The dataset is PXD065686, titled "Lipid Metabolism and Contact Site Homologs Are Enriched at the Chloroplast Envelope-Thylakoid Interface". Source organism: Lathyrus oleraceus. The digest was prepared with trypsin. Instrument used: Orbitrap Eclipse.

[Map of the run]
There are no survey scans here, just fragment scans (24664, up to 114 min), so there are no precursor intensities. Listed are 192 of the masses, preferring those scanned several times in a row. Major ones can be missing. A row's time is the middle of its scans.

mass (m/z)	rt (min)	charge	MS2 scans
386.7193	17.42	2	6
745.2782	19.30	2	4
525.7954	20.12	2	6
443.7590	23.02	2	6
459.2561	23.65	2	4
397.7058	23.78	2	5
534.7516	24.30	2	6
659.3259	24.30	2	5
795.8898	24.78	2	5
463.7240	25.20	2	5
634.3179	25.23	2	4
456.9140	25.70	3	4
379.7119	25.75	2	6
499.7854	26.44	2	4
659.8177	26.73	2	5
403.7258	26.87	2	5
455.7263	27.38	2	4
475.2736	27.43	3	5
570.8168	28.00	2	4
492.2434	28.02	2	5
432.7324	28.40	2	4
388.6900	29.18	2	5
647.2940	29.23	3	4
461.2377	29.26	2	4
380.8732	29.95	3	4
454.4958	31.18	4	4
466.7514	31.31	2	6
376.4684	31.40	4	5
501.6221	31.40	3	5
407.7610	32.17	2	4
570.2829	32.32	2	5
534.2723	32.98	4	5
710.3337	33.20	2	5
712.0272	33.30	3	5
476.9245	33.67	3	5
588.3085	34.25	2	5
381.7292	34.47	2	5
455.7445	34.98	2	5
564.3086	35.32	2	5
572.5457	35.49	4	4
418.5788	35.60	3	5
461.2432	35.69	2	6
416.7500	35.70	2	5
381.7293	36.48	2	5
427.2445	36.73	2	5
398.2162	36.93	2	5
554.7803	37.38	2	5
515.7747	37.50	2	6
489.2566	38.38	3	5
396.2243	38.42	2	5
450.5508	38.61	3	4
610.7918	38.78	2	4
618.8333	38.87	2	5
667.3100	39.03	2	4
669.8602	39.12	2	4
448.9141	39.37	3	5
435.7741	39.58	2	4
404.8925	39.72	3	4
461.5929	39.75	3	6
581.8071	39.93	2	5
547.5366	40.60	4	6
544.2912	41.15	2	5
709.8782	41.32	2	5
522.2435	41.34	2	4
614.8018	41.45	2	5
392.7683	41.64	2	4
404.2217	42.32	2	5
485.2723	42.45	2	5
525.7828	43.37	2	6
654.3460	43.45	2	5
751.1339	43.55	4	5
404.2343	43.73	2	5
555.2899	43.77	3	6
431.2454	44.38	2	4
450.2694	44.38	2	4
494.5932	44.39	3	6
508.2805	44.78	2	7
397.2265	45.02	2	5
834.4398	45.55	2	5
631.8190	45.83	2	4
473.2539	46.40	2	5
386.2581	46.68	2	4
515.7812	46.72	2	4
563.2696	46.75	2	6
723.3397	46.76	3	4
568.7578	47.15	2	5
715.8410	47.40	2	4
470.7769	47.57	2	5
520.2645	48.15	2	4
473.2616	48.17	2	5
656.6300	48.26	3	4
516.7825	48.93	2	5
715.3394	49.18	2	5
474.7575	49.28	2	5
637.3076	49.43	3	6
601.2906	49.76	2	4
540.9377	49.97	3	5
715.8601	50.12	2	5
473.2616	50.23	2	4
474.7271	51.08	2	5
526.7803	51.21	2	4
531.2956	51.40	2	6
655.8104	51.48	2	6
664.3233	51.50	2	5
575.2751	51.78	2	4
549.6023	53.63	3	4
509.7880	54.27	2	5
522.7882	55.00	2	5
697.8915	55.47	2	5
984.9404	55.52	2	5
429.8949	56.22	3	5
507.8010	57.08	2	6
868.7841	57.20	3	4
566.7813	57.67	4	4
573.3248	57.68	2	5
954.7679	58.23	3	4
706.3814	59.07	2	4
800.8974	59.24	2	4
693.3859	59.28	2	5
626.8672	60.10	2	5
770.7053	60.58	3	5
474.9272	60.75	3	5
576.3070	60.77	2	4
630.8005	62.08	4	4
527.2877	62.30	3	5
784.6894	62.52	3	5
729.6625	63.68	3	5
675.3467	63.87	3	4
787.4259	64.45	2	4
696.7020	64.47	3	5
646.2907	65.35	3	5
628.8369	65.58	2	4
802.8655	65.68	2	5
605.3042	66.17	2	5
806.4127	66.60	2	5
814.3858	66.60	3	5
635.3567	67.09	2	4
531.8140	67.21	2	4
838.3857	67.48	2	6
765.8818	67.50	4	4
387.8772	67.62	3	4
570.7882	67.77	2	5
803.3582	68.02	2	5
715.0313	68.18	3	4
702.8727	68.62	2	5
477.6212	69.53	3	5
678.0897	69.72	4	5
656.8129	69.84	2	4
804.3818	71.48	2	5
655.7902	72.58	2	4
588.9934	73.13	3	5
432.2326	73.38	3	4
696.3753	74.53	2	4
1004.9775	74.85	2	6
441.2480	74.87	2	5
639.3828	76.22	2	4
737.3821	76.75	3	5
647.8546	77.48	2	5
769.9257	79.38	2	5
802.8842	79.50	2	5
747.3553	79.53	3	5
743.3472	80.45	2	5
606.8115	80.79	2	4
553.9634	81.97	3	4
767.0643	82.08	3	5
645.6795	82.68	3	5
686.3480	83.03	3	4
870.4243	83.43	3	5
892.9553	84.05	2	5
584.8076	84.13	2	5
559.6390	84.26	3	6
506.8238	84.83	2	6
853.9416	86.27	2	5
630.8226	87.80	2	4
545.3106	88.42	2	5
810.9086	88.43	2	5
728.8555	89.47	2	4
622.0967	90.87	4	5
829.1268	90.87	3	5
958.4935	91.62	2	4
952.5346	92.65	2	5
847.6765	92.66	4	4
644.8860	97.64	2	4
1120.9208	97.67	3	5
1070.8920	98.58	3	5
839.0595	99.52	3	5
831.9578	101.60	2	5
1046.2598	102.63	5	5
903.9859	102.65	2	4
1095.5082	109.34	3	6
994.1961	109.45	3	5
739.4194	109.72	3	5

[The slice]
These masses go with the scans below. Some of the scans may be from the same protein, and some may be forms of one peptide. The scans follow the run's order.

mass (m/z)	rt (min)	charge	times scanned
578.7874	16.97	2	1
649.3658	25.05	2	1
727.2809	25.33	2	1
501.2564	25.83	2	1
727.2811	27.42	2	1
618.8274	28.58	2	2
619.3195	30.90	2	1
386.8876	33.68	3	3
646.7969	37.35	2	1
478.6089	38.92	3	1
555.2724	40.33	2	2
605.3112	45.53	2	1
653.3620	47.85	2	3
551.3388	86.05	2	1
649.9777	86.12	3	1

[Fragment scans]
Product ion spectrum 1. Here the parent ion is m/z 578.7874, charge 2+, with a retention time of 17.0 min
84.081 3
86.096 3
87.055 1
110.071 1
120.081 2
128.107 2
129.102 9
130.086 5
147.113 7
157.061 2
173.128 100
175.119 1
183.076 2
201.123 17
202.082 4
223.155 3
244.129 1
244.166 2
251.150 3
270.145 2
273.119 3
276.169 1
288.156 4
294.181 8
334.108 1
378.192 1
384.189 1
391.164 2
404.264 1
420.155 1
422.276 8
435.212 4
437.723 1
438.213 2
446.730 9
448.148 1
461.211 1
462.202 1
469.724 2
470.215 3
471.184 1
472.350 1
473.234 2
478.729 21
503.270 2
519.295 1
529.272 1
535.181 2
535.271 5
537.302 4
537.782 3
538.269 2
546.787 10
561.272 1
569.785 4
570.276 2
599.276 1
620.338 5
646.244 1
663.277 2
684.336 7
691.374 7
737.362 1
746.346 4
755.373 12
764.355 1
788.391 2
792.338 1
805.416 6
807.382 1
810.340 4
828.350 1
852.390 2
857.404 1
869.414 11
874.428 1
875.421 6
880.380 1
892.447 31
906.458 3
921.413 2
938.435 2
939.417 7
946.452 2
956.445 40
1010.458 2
Rank 1: SLSNAM(+15.99)DKFK
Confidence: 99%
Alternative assignments: none found
Protein: Uncharacterized protein (KIW84_061211, A0A9D5A426)
Peak labels: 147.113 (y1) | 294.181 (y2) | 422.276 (y3) | 537.302 (y4) | 684.336 (y5) | 755.373 (y6) | 378.192 (y6^2) | 869.414 (y7) | 435.212 (y7^2) | 956.445 (y8) | 478.729 (y8^2) | 535.271 (y9^2) | 201.123 (b2) | 288.156 (b3) | 473.234 (b5) | 1010.458 (b9) | 129.102 (y1-H2O) | 130.086 (y1-NH3) | 276.169 (y2-H2O) | 404.264 (y3-H2O) | 519.295 (y4-H2O) | 620.338 (y5-CH4SO) | 691.374 (y6-CH4SO) | 737.362 (y6-H2O) | 805.416 (y7-CH4SO) | 852.390 (y7-NH3) | 892.447 (y8-CH4SO) | 938.435 (y8-H2O) | 939.417 (y8-NH3) | 446.730 (y8-CH4SO^2) | 469.724 (y8-H2O^2) | 470.215 (y8-NH3^2) | 503.270 (y9-CH4SO^2) | 270.145 (b3-H2O) | 384.189 (b4-H2O) | 173.128 (a2) | 546.787 (precursor-CH4SO^2) | 569.785 (precursor-H2O^2) | 570.276 (precursor-NH3^2) | 202.082 (SN internal) | 244.129 (DK internal) | 273.119 (SNA internal) | 334.108 (AM(+15.99)D internal) | 391.164 (M(+15.99)DK internal) | 420.155 (SNAM(+15.99) internal) | 448.148 (NAM(+15.99)D internal) | 462.202 (AM(+15.99)DK internal) | 84.081 (immonium K-NH3) | 86.096 (immonium L/I) | 87.055 (immonium N) | 120.081 (immonium F)

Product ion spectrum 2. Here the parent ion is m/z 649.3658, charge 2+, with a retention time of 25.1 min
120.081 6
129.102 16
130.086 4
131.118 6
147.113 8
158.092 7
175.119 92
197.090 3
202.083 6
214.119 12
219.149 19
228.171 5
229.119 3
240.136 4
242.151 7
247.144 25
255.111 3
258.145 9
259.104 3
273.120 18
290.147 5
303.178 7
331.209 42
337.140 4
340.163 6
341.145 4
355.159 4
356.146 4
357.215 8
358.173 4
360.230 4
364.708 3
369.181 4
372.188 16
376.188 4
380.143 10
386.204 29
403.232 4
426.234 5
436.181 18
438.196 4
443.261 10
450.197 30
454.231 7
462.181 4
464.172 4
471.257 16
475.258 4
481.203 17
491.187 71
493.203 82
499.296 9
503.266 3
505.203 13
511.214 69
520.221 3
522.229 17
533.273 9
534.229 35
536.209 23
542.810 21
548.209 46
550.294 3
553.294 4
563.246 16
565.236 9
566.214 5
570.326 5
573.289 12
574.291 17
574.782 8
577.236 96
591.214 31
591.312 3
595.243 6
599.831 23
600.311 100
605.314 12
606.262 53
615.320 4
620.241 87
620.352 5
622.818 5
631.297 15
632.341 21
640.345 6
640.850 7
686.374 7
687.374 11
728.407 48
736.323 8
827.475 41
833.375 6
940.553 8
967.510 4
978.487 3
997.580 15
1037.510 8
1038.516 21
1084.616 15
Rank 1: VNSGLVKPGDVGR
Confidence: 99%
Alternative assignments: none found
Protein: Chlororespiratory reduction 42 (KIW84_053218, A0A9D5AIH4)
Peak labels: 175.119 (y1) | 331.209 (y3) | 600.311 (y6) | 728.407 (y7) | 364.708 (y7^2) | 827.475 (y8) | 940.553 (y9) | 997.580 (y10) | 499.296 (y10^2) | 1084.616 (y11) | 542.810 (y11^2) | 599.831 (y12^2) | 214.119 (b2) | 358.173 (b4) | 471.257 (b5) | 570.326 (b6) | 158.092 (y1-NH3) | 197.090 (b2-NH3) | 340.163 (b4-H2O) | 341.145 (b4-NH3) | 454.231 (b5-NH3) | 553.294 (b6-NH3) | 475.258 (b10-H2O^2) | 443.261 (a5) | 640.850 (precursor-NH3^2) | 240.136 (SGL-H2O internal) | 258.145 (SGL internal) | 259.104 (NSG internal) | 357.215 (SGLV internal) | 369.181 (PGDV internal) | 372.188 (NSGL internal)

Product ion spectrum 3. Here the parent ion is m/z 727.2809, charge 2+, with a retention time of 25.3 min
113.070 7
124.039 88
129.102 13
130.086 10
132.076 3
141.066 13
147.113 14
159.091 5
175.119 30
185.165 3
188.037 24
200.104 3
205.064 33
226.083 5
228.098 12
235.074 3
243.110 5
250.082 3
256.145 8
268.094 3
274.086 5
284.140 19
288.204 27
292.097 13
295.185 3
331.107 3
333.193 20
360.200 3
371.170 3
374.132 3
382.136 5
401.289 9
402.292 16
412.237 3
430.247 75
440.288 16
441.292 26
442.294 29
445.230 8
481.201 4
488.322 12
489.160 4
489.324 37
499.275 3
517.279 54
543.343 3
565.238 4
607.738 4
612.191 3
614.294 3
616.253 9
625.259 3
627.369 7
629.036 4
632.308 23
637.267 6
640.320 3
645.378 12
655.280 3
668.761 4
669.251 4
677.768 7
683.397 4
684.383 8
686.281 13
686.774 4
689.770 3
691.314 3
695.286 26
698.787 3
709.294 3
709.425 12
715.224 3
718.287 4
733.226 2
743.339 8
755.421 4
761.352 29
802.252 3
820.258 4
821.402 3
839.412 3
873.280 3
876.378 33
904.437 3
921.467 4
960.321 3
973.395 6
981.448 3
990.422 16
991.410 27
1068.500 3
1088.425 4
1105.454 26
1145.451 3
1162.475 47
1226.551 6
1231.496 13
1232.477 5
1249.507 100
Rank 1: GM(+15.99)SGN(+0.98)NDEDSPWK
Confidence: 50%
Alternative assignments: GM(+15.99)SGNN(+0.98)DEDSPWK (45%)
Protein: Uncharacterized protein (KIW84_061211, A0A9D5A426)
Peak labels for the first candidate: 147.113 (y1) | 333.193 (y2) | 430.247 (y3) | 517.279 (y4) | 632.308 (y5) | 761.352 (y6) | 876.378 (y7) | 990.422 (y8) | 1105.454 (y9) | 1162.475 (y10) | 1249.507 (y11) | 625.259 (y11^2) | 205.064 (b2) | 292.097 (b3) | 129.102 (y1-H2O) | 130.086 (y1-NH3) | 412.237 (y3-H2O) | 499.275 (y4-H2O) | 614.294 (y5-H2O) | 743.339 (y6-H2O) | 973.395 (y8-NH3) | 1088.425 (y9-NH3) | 1145.451 (y10-NH3) | 1231.496 (y11-H2O) | 1232.477 (y11-NH3) | 616.253 (y11-H2O^2) | 689.770 (y12-H2O^2) | 141.066 (b2-CH4SO) | 228.098 (b3-CH4SO) | 274.086 (b3-H2O) | 331.107 (b4-H2O) | 960.321 (b10-CH4SO) | 695.286 (precursor-CH4SO^2) | 718.287 (precursor-H2O^2) | 235.074 (M(+15.99)S internal) | 256.145 (PW-CO internal) | 284.140 (PW internal) | 371.170 (SPW internal) | 374.132 (SGN(+0.98)N internal) | 159.091 (immonium W)

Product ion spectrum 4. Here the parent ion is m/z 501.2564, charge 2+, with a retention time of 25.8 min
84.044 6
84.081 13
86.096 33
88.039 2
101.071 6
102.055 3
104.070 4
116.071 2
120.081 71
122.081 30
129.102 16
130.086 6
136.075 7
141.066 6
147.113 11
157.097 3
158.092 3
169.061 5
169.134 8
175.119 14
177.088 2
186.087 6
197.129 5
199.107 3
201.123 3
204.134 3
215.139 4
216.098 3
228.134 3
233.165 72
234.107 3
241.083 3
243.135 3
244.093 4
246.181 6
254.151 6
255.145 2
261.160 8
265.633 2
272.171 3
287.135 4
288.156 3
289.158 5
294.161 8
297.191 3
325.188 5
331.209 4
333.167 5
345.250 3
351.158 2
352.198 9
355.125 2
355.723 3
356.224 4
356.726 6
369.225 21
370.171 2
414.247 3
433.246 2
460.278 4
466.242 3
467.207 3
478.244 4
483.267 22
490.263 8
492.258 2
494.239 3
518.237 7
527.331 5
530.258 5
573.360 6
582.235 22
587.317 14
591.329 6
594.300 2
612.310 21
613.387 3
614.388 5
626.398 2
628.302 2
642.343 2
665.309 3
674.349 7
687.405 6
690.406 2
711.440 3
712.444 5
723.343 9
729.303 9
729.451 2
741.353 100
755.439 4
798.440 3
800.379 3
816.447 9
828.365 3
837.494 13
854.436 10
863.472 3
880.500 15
Rank 1: FIEENPPR
Confidence: 99%
Alternative assignments: none found
Protein: Uncharacterized protein (KIW84_033681, A0A9D5B080)
Peak labels: 175.119 (y1) | 272.171 (y2) | 369.225 (y3) | 483.267 (y4) | 612.310 (y5) | 741.353 (y6) | 854.436 (y7) | 261.160 (b2) | 158.092 (y1-NH3) | 255.145 (y2-NH3) | 352.198 (y3-NH3) | 466.242 (y4-NH3) | 594.300 (y5-H2O) | 723.343 (y6-H2O) | 233.165 (a2) | 215.139 (IE-CO internal) | 216.098 (EN-CO internal) | 243.135 (IE internal) | 244.093 (EN internal) | 84.044 (immonium E-H2O) | 86.096 (immonium L/I) | 102.055 (immonium E) | 120.081 (immonium F)

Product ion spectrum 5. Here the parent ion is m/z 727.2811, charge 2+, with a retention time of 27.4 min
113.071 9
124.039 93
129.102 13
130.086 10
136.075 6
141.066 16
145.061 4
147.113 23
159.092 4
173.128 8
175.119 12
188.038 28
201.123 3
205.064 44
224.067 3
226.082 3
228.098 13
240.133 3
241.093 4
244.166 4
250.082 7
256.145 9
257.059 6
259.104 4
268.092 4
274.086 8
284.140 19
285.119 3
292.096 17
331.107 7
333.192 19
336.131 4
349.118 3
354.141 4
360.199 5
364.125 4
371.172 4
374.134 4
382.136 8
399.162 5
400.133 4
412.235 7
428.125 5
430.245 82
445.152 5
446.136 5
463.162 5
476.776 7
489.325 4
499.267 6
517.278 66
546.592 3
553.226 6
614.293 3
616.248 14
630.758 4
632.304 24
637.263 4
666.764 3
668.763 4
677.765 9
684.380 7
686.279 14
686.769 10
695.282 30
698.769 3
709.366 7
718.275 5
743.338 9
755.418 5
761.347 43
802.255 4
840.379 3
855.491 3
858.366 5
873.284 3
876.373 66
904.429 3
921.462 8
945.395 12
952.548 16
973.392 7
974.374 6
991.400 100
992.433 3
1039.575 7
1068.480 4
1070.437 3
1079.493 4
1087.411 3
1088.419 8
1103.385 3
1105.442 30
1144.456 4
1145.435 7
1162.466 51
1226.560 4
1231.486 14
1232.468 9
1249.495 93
Rank 1: GM(+15.99)SGNN(+0.98)DEDSPWK
Confidence: 99%
Alternative assignments: none found
Protein: Uncharacterized protein (KIW84_061211, A0A9D5A426)
Peak labels: 147.113 (y1) | 333.192 (y2) | 430.245 (y3) | 517.278 (y4) | 632.304 (y5) | 761.347 (y6) | 876.373 (y7) | 991.400 (y8) | 1105.442 (y9) | 553.226 (y9^2) | 1162.466 (y10) | 1249.495 (y11) | 698.769 (y12^2) | 205.064 (b2) | 292.096 (b3) | 349.118 (b4) | 463.162 (b5) | 129.102 (y1-H2O) | 130.086 (y1-NH3) | 412.235 (y3-H2O) | 499.267 (y4-H2O) | 614.293 (y5-H2O) | 743.338 (y6-H2O) | 858.366 (y7-H2O) | 973.392 (y8-H2O) | 974.374 (y8-NH3) | 1088.419 (y9-NH3) | 1144.456 (y10-H2O) | 1145.435 (y10-NH3) | 1231.486 (y11-H2O) | 1232.468 (y11-NH3) | 616.248 (y11-H2O^2) | 141.066 (b2-CH4SO) | 228.098 (b3-CH4SO) | 274.086 (b3-H2O) | 285.119 (b4-CH4SO) | 331.107 (b4-H2O) | 399.162 (b5-CH4SO) | 445.152 (b5-H2O) | 446.136 (b5-NH3) | 873.284 (b9-CH4SO) | 695.282 (precursor-CH4SO^2) | 718.275 (precursor-H2O^2) | 145.061 (SG internal) | 241.093 (SGN-H2O internal) | 256.145 (PW-CO internal) | 259.104 (SGN internal) | 284.140 (PW internal) | 371.172 (SPW internal) | 374.134 (SGNN(+0.98) internal) | 159.092 (immonium W)

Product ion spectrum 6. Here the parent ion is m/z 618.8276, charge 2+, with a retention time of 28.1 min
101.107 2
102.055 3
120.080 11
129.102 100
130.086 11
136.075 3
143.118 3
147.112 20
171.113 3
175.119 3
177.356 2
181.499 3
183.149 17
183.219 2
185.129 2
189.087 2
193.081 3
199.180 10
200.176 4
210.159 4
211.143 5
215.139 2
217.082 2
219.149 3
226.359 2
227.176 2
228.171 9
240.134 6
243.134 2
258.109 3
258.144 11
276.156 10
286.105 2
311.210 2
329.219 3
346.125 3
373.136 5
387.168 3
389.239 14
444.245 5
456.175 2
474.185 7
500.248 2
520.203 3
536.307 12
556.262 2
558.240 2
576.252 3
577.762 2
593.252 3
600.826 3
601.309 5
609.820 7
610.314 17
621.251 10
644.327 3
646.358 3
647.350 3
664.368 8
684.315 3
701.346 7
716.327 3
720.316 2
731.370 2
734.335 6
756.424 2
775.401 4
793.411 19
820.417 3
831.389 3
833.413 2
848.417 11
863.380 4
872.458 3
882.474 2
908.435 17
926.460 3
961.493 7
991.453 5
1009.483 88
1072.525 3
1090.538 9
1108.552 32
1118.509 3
Rank 1: KVTDEQFLEK
Confidence: 99%
Alternative assignments: none found
Protein: Uncharacterized protein (KIW84_061211, A0A9D5A426)
Peak labels: 147.112 (y1) | 276.156 (y2) | 389.239 (y3) | 536.307 (y4) | 664.368 (y5) | 793.411 (y6) | 908.435 (y7) | 1009.483 (y8) | 1108.552 (y9) | 228.171 (b2) | 329.219 (b3) | 444.245 (b4) | 701.346 (b6) | 848.417 (b7) | 961.493 (b8) | 1090.538 (b9) | 129.102 (y1-H2O) | 130.086 (y1-NH3) | 258.144 (y2-H2O) | 646.358 (y5-H2O) | 775.401 (y6-H2O) | 210.159 (b2-H2O) | 211.143 (b2-NH3) | 311.210 (b3-H2O) | 556.262 (b5-NH3) | 684.315 (b6-NH3) | 831.389 (b7-NH3) | 1072.525 (b9-H2O) | 101.107 (a1) | 200.176 (a2) | 820.417 (a7) | 609.820 (precursor-H2O^2) | 610.314 (precursor-NH3^2) | 189.087 (TD-CO internal) | 215.139 (LE-CO internal) | 217.082 (TD internal) | 243.134 (LE internal) | 258.109 (EQ internal) | 346.125 (TDE internal) | 373.136 (DEQ internal) | 474.185 (TDEQ internal) | 520.203 (DEQF internal) | 102.055 (immonium E) | 120.080 (immonium F)

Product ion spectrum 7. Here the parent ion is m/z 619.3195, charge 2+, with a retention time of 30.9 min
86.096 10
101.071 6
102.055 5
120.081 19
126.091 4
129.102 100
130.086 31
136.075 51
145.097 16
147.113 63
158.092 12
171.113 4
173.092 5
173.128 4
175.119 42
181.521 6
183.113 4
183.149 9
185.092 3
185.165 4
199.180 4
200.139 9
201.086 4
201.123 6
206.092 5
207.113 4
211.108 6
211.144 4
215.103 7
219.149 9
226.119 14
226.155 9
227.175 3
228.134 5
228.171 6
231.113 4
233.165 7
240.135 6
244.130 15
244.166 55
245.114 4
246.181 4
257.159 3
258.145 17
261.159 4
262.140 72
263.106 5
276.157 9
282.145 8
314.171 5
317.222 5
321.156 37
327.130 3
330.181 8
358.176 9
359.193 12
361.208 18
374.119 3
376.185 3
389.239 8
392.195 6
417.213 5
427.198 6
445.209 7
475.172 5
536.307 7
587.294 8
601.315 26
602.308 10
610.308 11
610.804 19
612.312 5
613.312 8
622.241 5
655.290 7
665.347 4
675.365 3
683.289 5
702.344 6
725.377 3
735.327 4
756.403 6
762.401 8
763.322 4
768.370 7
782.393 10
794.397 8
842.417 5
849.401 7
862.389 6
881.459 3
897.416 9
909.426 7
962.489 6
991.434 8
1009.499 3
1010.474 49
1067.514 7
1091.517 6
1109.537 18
Compared with scan 6, this peptide measures about 0.98 Da heavier. The peaks in common include scan 6's b2, y1, y2, y3 and y4. Moved by the same mass: that scan's b6 to 702.344, b7 to 849.401, b8 to 962.489, b9 to 1091.517, y5 to 665.347.
Rank 1: KVTDEQ(+0.98)FLEK
Confidence: 99%
Alternative assignments: none found
Protein: Uncharacterized protein (KIW84_061211, A0A9D5A426)
Peak labels: 147.113 (y1) | 276.157 (y2) | 389.239 (y3) | 536.307 (y4) | 665.347 (y5) | 794.397 (y6) | 909.426 (y7) | 1010.474 (y8) | 1109.537 (y9) | 228.171 (b2) | 702.344 (b6) | 849.401 (b7) | 962.489 (b8) | 1091.517 (b9) | 129.102 (y1-H2O) | 130.086 (y1-NH3) | 258.145 (y2-H2O) | 211.144 (b2-NH3) | 610.308 (precursor-H2O^2) | 610.804 (precursor-NH3^2) | 374.119 (DEQ(+0.98) internal) | 475.172 (TDEQ(+0.98) internal) | 86.096 (immonium L/I) | 102.055 (immonium E) | 120.081 (immonium F)

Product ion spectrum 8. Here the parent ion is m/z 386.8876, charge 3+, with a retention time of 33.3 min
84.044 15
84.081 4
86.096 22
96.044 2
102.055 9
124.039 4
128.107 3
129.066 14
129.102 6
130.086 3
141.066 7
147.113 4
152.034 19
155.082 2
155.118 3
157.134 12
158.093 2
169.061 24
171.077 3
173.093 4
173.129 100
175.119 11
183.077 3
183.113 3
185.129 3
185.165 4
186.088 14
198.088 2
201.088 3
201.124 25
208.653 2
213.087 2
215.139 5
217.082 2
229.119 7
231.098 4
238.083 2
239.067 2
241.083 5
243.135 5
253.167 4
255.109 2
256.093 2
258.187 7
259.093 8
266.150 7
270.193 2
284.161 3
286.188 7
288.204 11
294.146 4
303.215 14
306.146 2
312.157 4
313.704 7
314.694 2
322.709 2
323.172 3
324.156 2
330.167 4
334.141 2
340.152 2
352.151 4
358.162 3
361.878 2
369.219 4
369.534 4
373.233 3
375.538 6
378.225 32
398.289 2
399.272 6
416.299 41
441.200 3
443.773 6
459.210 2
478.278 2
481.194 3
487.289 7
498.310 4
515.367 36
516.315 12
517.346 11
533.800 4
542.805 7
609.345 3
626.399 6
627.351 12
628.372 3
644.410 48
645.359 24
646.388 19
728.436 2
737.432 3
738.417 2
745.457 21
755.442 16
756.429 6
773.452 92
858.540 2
Rank 1: GQSIEEVLRK
Confidence: 99%
Alternative assignments: none found
Protein: Uncharacterized protein (KIW84_061211, A0A9D5A426)
Peak labels: 147.113 (y1) | 303.215 (y2) | 416.299 (y3) | 208.653 (y3^2) | 515.367 (y4) | 258.187 (y4^2) | 644.410 (y5) | 322.709 (y5^2) | 773.452 (y6) | 443.773 (y7^2) | 487.289 (y8^2) | 186.088 (b2) | 129.102 (y1-H2O) | 130.086 (y1-NH3) | 286.188 (y2-NH3) | 398.289 (y3-H2O) | 399.272 (y3-NH3) | 626.399 (y5-H2O) | 313.704 (y5-H2O^2) | 755.442 (y6-H2O) | 756.429 (y6-NH3) | 378.225 (y6-H2O^2) | 478.278 (y8-H2O^2) | 542.805 (y9-NH3^2) | 169.061 (b2-NH3) | 255.109 (b3-H2O) | 256.093 (b3-NH3) | 158.093 (a2) | 173.129 (SI-CO internal) | 183.113 (SI-H2O internal) | 201.124 (SI internal) | 215.139 (IE-CO internal) | 231.098 (EE-CO internal) | 241.083 (EE-H2O internal) | 243.135 (IE internal) | 259.093 (EE internal) | 270.193 (LR internal) | 312.157 (SIE-H2O internal) | 330.167 (SIE internal) | 340.152 (EEV-H2O internal) | 358.162 (EEV internal) | 459.210 (SIEE internal) | 84.044 (immonium E-H2O) | 84.081 (immonium K-NH3) | 86.096 (immonium L/I) | 102.055 (immonium E)
Probable second peptide in the scan: VEAIVETIKR, charge 3, m/z 386.57; its peaks: 175.119 (y1) | 229.119 (b2) | 517.346 (y4) | 646.388 (y5) | 745.457 (y6) | 858.540 (y7)

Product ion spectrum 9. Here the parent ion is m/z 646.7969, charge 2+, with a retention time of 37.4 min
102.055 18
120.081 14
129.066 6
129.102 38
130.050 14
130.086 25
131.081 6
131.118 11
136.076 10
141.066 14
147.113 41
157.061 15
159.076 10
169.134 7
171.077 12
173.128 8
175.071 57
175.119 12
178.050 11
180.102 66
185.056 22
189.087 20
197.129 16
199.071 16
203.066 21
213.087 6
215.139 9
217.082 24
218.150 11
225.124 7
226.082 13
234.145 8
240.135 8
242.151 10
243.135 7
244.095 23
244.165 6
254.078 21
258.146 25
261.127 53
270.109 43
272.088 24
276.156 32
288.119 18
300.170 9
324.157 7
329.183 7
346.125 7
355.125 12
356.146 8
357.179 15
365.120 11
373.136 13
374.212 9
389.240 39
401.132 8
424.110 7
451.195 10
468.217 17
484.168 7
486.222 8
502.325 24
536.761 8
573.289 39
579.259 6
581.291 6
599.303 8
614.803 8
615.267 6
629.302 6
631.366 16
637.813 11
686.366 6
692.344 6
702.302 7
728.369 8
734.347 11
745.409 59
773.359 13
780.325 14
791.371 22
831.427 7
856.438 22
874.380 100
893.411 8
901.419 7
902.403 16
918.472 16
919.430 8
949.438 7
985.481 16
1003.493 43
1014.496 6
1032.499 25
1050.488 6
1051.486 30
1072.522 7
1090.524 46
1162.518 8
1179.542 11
Rank 1: DSSEENELLEK
Confidence: 99%
Alternative assignments: none found
Protein: Chlororespiratory reduction 42 (KIW84_053218, A0A9D5AIH4)
Peak labels: 147.113 (y1) | 276.156 (y2) | 389.240 (y3) | 502.325 (y4) | 631.366 (y5) | 745.409 (y6) | 1003.493 (y8) | 1090.524 (y9) | 203.066 (b2) | 129.102 (y1-H2O) | 130.086 (y1-NH3) | 258.146 (y2-H2O) | 856.438 (y7-H2O) | 985.481 (y8-H2O) | 1072.522 (y9-H2O) | 536.761 (y9-H2O^2) | 185.056 (b2-H2O) | 272.088 (b3-H2O) | 401.132 (b4-H2O) | 175.071 (a2) | 346.125 (SEE internal) | 355.125 (EEN-H2O internal) | 357.179 (NEL internal) | 373.136 (EEN internal) | 486.222 (ENEL internal) | 102.055 (immonium E)

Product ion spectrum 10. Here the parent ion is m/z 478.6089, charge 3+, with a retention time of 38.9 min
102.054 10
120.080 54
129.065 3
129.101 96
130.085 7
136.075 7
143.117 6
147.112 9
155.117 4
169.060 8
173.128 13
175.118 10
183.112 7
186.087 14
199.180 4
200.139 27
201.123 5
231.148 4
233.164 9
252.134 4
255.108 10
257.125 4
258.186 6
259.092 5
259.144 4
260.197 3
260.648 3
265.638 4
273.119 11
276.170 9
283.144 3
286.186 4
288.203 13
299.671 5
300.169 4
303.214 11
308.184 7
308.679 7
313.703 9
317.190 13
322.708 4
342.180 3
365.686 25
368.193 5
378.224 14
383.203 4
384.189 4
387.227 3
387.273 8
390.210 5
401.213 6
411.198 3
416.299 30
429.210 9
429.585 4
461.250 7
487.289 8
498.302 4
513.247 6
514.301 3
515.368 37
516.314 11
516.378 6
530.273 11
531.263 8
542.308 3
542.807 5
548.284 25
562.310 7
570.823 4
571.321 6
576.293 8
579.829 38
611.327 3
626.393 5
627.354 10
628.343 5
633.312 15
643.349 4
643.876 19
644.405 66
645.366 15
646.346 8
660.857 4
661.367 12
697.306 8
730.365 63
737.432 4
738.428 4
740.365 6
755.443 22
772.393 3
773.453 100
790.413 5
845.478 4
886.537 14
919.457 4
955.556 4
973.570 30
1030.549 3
Relative to scan 8, the neutral mass is about 275.16 Da heavier. Recurring here: that scan's y2, y3, y4, y4^2, y5, y5^2, y6 and y8^2. Shifted by that mass: scan 8's b2 to 461.250 (b4 here).
Rank 1: FKGQSIEEVLRK
Confidence: 99%
Alternative assignments: none found
Protein: Uncharacterized protein (KIW84_061211, A0A9D5A426)
Peak labels: 147.112 (y1) | 303.214 (y2) | 416.299 (y3) | 515.368 (y4) | 258.186 (y4^2) | 644.405 (y5) | 322.708 (y5^2) | 773.453 (y6) | 387.227 (y6^2) | 886.537 (y7) | 973.570 (y8) | 487.289 (y8^2) | 579.829 (y10^2) | 643.876 (y11^2) | 429.585 (y11^3) | 276.170 (b2) | 461.250 (b4) | 548.284 (b5) | 661.367 (b6) | 790.413 (b7) | 919.457 (b8) | 129.101 (y1-H2O) | 130.085 (y1-NH3) | 286.186 (y2-NH3) | 200.139 (y3-NH3^2) | 626.393 (y5-H2O) | 313.703 (y5-H2O^2) | 755.443 (y6-H2O) | 378.224 (y6-H2O^2) | 955.556 (y8-H2O) | 542.308 (y9-H2O^2) | 542.807 (y9-NH3^2) | 570.823 (y10-H2O^2) | 571.321 (y10-NH3^2) | 259.144 (b2-NH3) | 530.273 (b5-H2O) | 531.263 (b5-NH3) | 265.638 (b5-H2O^2) | 772.393 (b7-H2O) | 173.128 (SI-CO internal) | 183.112 (SI-H2O internal) | 186.087 (GQ internal) | 201.123 (SI internal) | 255.108 (GQS-H2O internal) | 259.092 (EE internal) | 273.119 (GQS internal) | 401.213 (KGQS internal) | 498.302 (EVLR internal) | 102.054 (immonium E) | 120.080 (immonium F)
Probable second peptide in the scan: NLPGWSGAR, charge 2, m/z 479.25; its peaks: 175.118 (y1) | 390.210 (y4) | 576.293 (y5) | 633.312 (y6) | 730.365 (y7)

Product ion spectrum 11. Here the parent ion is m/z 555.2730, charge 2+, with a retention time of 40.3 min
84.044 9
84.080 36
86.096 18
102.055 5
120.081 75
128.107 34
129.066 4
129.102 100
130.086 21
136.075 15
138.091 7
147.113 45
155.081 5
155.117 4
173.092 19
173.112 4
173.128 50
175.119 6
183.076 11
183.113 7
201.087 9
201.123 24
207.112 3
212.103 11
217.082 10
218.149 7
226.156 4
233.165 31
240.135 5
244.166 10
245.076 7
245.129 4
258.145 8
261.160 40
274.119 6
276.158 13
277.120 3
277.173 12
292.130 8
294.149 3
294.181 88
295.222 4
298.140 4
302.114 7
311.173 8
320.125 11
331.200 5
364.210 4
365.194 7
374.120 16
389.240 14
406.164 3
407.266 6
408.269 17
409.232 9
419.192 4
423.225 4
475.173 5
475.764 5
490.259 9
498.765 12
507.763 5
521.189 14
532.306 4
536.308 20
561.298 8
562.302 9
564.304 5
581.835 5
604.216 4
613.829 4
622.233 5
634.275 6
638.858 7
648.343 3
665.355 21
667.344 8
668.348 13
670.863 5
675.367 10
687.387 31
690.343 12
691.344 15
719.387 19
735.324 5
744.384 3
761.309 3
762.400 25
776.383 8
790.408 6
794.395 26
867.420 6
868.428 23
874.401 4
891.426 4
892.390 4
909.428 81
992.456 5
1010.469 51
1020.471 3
Relative to scan 7, this peptide measures about 128.09 Da lighter. Recurring here: scan 7's y1, y2, y3, y4, y5, y6, y7 and y8.
Rank 1: VTDEQ(+0.98)FLEK
Confidence: 99%
Alternative assignments: none found
Protein: Uncharacterized protein (KIW84_061211, A0A9D5A426)
Peak labels: 147.113 (y1) | 276.158 (y2) | 389.240 (y3) | 536.308 (y4) | 665.355 (y5) | 794.395 (y6) | 909.428 (y7) | 1010.469 (y8) | 201.123 (b2) | 129.102 (y1-H2O) | 130.086 (y1-NH3) | 258.145 (y2-H2O) | 776.383 (y6-H2O) | 891.426 (y7-H2O) | 892.390 (y7-NH3) | 992.456 (y8-H2O) | 183.113 (b2-H2O) | 298.140 (b3-H2O) | 173.128 (a2) | 374.120 (DEQ(+0.98) internal) | 406.164 (EQ(+0.98)F internal) | 521.189 (DEQ(+0.98)F internal) | 84.044 (immonium E-H2O) | 84.080 (immonium K-NH3) | 86.096 (immonium L/I) | 102.055 (immonium E) | 120.081 (immonium F)

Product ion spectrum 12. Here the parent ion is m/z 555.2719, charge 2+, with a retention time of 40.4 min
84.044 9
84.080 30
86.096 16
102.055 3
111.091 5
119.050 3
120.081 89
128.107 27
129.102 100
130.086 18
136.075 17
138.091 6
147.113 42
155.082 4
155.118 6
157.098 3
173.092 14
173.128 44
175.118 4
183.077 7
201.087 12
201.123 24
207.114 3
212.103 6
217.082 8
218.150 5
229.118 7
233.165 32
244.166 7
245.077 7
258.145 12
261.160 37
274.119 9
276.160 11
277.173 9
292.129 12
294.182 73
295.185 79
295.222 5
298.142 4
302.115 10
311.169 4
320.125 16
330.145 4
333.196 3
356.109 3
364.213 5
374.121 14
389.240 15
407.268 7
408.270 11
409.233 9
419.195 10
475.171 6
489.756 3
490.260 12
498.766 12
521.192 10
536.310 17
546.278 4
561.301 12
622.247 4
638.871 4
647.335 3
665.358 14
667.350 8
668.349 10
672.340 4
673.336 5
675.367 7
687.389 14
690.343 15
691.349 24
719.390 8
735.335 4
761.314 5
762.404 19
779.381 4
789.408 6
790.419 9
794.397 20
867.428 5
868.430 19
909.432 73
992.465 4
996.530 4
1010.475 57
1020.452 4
The same precursor as scan 11 and at about the same time. Shared peaks include that scan's y1, y2, y3, y4, y5, y6, y7 and y8.
Rank 1: VTDEQ(+0.98)FLEK
Confidence: 99%
Alternative assignments: none found
Protein: Uncharacterized protein (KIW84_061211, A0A9D5A426)
Peak labels: 147.113 (y1) | 276.160 (y2) | 389.240 (y3) | 536.310 (y4) | 665.358 (y5) | 794.397 (y6) | 909.432 (y7) | 1010.475 (y8) | 201.123 (b2) | 129.102 (y1-H2O) | 130.086 (y1-NH3) | 258.145 (y2-H2O) | 647.335 (y5-H2O) | 992.465 (y8-H2O) | 298.142 (b3-H2O) | 173.128 (a2) | 546.278 (precursor-H2O^2) | 356.109 (DEQ(+0.98)-H2O internal) | 374.121 (DEQ(+0.98) internal) | 475.171 (TDEQ(+0.98) internal) | 521.192 (DEQ(+0.98)F internal) | 84.044 (immonium E-H2O) | 84.080 (immonium K-NH3) | 86.096 (immonium L/I) | 102.055 (immonium E) | 120.081 (immonium F)

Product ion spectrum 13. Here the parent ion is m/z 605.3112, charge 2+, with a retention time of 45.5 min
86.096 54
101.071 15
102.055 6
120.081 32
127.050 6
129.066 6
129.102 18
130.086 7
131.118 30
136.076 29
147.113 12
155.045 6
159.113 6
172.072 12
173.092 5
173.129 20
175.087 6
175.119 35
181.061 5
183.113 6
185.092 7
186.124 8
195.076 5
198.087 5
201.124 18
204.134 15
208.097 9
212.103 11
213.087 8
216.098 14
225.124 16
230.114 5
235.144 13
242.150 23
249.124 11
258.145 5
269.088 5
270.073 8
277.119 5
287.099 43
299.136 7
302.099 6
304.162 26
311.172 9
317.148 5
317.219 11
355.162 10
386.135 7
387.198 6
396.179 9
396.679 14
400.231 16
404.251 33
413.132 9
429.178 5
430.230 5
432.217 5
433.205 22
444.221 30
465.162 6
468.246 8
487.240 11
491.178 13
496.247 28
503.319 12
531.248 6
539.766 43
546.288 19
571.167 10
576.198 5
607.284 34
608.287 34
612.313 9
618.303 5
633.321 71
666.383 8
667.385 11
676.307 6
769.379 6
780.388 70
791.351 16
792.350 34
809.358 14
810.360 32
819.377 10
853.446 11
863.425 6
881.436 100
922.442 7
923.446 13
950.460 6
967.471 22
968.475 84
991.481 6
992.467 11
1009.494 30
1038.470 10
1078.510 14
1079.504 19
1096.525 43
Rank 1: ISQTFSIEER
Confidence: 99%
Alternative assignments: none found
Protein: Uncharacterized protein (KIW84_033681, A0A9D5B080)
Peak labels: 175.119 (y1) | 304.162 (y2) | 433.205 (y3) | 546.288 (y4) | 633.321 (y5) | 780.388 (y6) | 881.436 (y7) | 1009.494 (y8) | 1096.525 (y9) | 201.124 (b2) | 430.230 (b4) | 863.425 (y7-H2O) | 432.217 (y7-H2O^2) | 991.481 (y8-H2O) | 992.467 (y8-NH3) | 496.247 (y8-H2O^2) | 1078.510 (y9-H2O) | 1079.504 (y9-NH3) | 539.766 (y9-H2O^2) | 183.113 (b2-H2O) | 311.172 (b3-H2O) | 173.129 (a2) | 198.087 (SQ-H2O internal) | 212.103 (QT-H2O internal) | 216.098 (SQ internal) | 230.114 (QT internal) | 249.124 (TF internal) | 299.136 (SQT-H2O internal) | 317.148 (SQT internal) | 86.096 (immonium L/I) | 101.071 (immonium Q) | 102.055 (immonium E) | 120.081 (immonium F)

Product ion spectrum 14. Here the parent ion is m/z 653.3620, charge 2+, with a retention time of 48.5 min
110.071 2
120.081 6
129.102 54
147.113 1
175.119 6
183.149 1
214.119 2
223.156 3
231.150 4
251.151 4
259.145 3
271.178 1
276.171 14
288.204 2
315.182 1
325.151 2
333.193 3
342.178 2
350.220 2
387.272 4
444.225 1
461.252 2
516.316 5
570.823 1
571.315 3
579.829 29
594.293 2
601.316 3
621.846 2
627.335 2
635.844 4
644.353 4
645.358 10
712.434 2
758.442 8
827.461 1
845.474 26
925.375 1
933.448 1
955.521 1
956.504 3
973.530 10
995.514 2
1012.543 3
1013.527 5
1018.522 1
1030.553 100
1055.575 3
Compared with scan 10, this peptide measures about 128.10 Da lighter. Shared peaks include that scan's b2 and b4. Moved by the same mass: that scan's y2 to 175.119 (y1 here), y3 to 288.204 (y2 here), y4 to 387.272 (y3 here), y5 to 516.316 (y4 here), y6 to 645.358 (y5 here).
Rank 1: FKGQSIEEVLR
Confidence: 99%
Alternative assignments: none found
Protein: Uncharacterized protein (KIW84_061211, A0A9D5A426)
Peak labels: 175.119 (y1) | 288.204 (y2) | 387.272 (y3) | 516.316 (y4) | 645.358 (y5) | 758.442 (y6) | 845.474 (y7) | 973.530 (y8) | 1030.553 (y9) | 579.829 (y10^2) | 276.171 (b2) | 333.193 (b3) | 461.252 (b4) | 1018.522 (b9) | 271.178 (y2-NH3) | 827.461 (y7-H2O) | 955.521 (y8-H2O) | 956.504 (y8-NH3) | 1012.543 (y9-H2O) | 1013.527 (y9-NH3) | 570.823 (y10-H2O^2) | 571.315 (y10-NH3^2) | 259.145 (b2-NH3) | 315.182 (b3-H2O) | 444.225 (b4-NH3) | 644.353 (precursor-H2O^2) | 120.081 (immonium F)
Probable second peptide in the scan: HLVDEPQNLIK, charge 2, m/z 653.36; its peaks: 147.113 (y1) | 251.151 (b2) | 350.220 (b3) | 594.293 (b5) | 712.434 (y6) | 933.448 (b8) | 1055.575 (y9)

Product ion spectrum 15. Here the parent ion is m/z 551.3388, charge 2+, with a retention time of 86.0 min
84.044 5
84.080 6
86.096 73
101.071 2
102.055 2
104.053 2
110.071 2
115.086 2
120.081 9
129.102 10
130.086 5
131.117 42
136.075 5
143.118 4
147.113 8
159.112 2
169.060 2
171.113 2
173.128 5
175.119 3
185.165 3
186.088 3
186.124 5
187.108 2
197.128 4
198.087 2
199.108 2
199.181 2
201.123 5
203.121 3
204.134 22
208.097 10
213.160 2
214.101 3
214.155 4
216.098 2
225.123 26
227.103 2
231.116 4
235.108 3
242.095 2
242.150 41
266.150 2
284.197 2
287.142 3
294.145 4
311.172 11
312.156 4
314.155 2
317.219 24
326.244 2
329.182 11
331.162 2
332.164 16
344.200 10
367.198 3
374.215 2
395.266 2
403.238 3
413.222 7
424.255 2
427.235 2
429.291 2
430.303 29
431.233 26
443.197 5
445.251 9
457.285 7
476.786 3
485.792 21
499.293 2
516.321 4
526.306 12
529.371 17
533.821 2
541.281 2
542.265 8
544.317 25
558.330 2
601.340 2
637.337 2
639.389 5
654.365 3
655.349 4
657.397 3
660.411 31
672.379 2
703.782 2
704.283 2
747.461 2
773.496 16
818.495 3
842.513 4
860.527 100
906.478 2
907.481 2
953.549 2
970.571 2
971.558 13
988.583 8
Rank 1: LQSIMVLLGK
Confidence: 99%
Alternative assignments: none found
Protein: Uncharacterized protein (KIW84_061211, A0A9D5A426)
Peak labels: 147.113 (y1) | 204.134 (y2) | 317.219 (y3) | 430.303 (y4) | 529.371 (y5) | 660.411 (y6) | 773.496 (y7) | 860.527 (y8) | 988.583 (y9) | 242.150 (b2) | 329.182 (b3) | 672.379 (b6) | 129.102 (y1-H2O) | 130.086 (y1-NH3) | 186.124 (y2-H2O) | 187.108 (y2-NH3) | 842.513 (y8-H2O) | 970.571 (y9-H2O) | 971.558 (y9-NH3) | 485.792 (y9-H2O^2) | 225.123 (b2-NH3) | 311.172 (b3-H2O) | 312.156 (b3-NH3) | 424.255 (b4-H2O) | 654.365 (b6-H2O) | 655.349 (b6-NH3) | 214.155 (a2) | 143.118 (LG-CO internal) | 171.113 (LG internal) | 173.128 (SI-CO internal) | 185.165 (VL-CO internal) | 198.087 (QS-H2O internal) | 201.123 (SI internal) | 203.121 (MV-CO internal) | 213.160 (VL internal) | 216.098 (QS internal) | 231.116 (MV internal) | 284.197 (LLG internal) | 314.155 (SIM-H2O internal) | 326.244 (VLL internal) | 332.164 (SIM internal) | 344.200 (IMV internal) | 431.233 (SIMV internal) | 457.285 (IMVL internal) | 84.044 (immonium Q-NH3) | 84.080 (immonium K-NH3) | 86.096 (immonium L/I) | 101.071 (immonium Q) | 104.053 (immonium M)

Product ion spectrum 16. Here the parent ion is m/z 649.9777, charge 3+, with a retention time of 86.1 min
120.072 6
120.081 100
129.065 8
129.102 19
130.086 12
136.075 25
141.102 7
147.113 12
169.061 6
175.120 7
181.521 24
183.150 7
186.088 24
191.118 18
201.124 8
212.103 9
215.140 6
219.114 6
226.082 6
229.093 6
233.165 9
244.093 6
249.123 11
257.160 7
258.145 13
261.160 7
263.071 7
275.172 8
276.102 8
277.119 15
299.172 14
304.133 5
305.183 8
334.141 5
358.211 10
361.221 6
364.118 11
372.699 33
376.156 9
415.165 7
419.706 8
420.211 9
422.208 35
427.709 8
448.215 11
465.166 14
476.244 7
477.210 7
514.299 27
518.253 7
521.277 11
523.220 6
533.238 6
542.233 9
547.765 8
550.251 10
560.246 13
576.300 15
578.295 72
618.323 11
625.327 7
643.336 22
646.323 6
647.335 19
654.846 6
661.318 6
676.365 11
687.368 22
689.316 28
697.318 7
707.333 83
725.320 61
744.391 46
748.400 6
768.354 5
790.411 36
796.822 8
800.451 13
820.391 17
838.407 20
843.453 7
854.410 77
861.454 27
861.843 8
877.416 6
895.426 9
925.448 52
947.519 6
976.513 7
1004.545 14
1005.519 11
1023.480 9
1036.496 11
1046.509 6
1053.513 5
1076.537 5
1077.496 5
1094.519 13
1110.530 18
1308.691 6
Rank 1: TTM(+15.99)DLFLGQAFEGVM(+15.99)QK
Confidence: 99%
Alternative assignments: none found
Protein: NAD(P)H dehydrogenase subunit CRR3, chloroplastic (KIW84_061244, A0A9D4W570)
Peak labels: 147.113 (y1) | 275.172 (y2) | 422.208 (y3) | 521.277 (y4) | 578.295 (y5) | 854.410 (y7) | 427.709 (y7^2) | 925.448 (y8) | 1053.513 (y9) | 1110.530 (y10) | 465.166 (b4) | 725.320 (b6) | 838.407 (b7) | 895.426 (b8) | 1023.480 (b9) | 1094.519 (b10) | 129.102 (y1-H2O) | 130.086 (y1-NH3) | 257.160 (y2-H2O) | 258.145 (y2-NH3) | 358.211 (y3-CH4SO) | 514.299 (y5-CH4SO) | 790.411 (y7-CH4SO) | 861.454 (y8-CH4SO) | 518.253 (y9-H2O^2) | 560.246 (b5-H2O) | 661.318 (b6-CH4SO) | 820.391 (b7-H2O) | 877.416 (b8-H2O) | 1077.496 (b10-NH3) | 186.088 (GQ internal) | 191.118 (AF-CO internal) | 219.114 (AF internal) | 233.165 (LF-CO internal) | 249.123 (FE-CO internal) | 261.160 (LF internal) | 263.071 (M(+15.99)D internal) | 276.102 (M(+15.99)Q internal) | 277.119 (FE internal) | 299.172 (LGQ internal) | 304.133 (GVM(+15.99) internal) | 334.141 (FEG internal) | 364.118 (TM(+15.99)D internal) | 376.156 (M(+15.99)DL internal) | 523.220 (M(+15.99)DLF internal) | 120.081 (immonium F)

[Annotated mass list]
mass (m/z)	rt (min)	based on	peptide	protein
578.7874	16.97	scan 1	SLSNAM(+15.99)DKFK	Uncharacterized protein (A0A9D5A426)
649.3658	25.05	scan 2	VNSGLVKPGDVGR	Chlororespiratory reduction 42 (A0A9D5AIH4)
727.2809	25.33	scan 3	GM(+15.99)SGN(+0.98)NDEDSPWK (site uncertain)	Uncharacterized protein (A0A9D5A426)
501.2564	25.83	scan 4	FIEENPPR	Uncharacterized protein (A0A9D5B080)
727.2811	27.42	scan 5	GM(+15.99)SGNN(+0.98)DEDSPWK	Uncharacterized protein (A0A9D5A426)
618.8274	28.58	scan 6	KVTDEQFLEK	Uncharacterized protein (A0A9D5A426)
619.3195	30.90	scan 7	KVTDEQ(+0.98)FLEK	Uncharacterized protein (A0A9D5A426)
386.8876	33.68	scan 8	GQSIEEVLRK	Uncharacterized protein (A0A9D5A426)
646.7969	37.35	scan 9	DSSEENELLEK	Chlororespiratory reduction 42 (A0A9D5AIH4)
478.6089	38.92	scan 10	FKGQSIEEVLRK	Uncharacterized protein (A0A9D5A426)
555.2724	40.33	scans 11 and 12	VTDEQ(+0.98)FLEK	Uncharacterized protein (A0A9D5A426)
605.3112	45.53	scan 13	ISQTFSIEER	Uncharacterized protein (A0A9D5B080)
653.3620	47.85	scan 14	FKGQSIEEVLR	Uncharacterized protein (A0A9D5A426)
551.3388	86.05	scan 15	LQSIMVLLGK	Uncharacterized protein (A0A9D5A426)
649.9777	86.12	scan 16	TTM(+15.99)DLFLGQAFEGVM(+15.99)QK	NAD(P)H dehydrogenase subunit CRR3, chloroplastic (A0A9D4W570)

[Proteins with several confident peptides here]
- Scans 1, 3, 5, 6, 7, 8, 10, 11, 12, 14 and 15: 8 peptides of Uncharacterized protein (KIW84_061211, A0A9D5A426). These scans cover residues 124-156, 241-250 and 259-268 of its 297 residues.
- Scans 2 and 9: 2 peptides of Chlororespiratory reduction 42 (KIW84_053218, A0A9D5AIH4). These scans cover residues 40-50 and 80-92 of its 124 residues.
- Scans 4 and 13: 2 peptides of Uncharacterized protein (KIW84_033681, A0A9D5B080). These scans cover residues 131-138 and 140-149 of its 161 residues.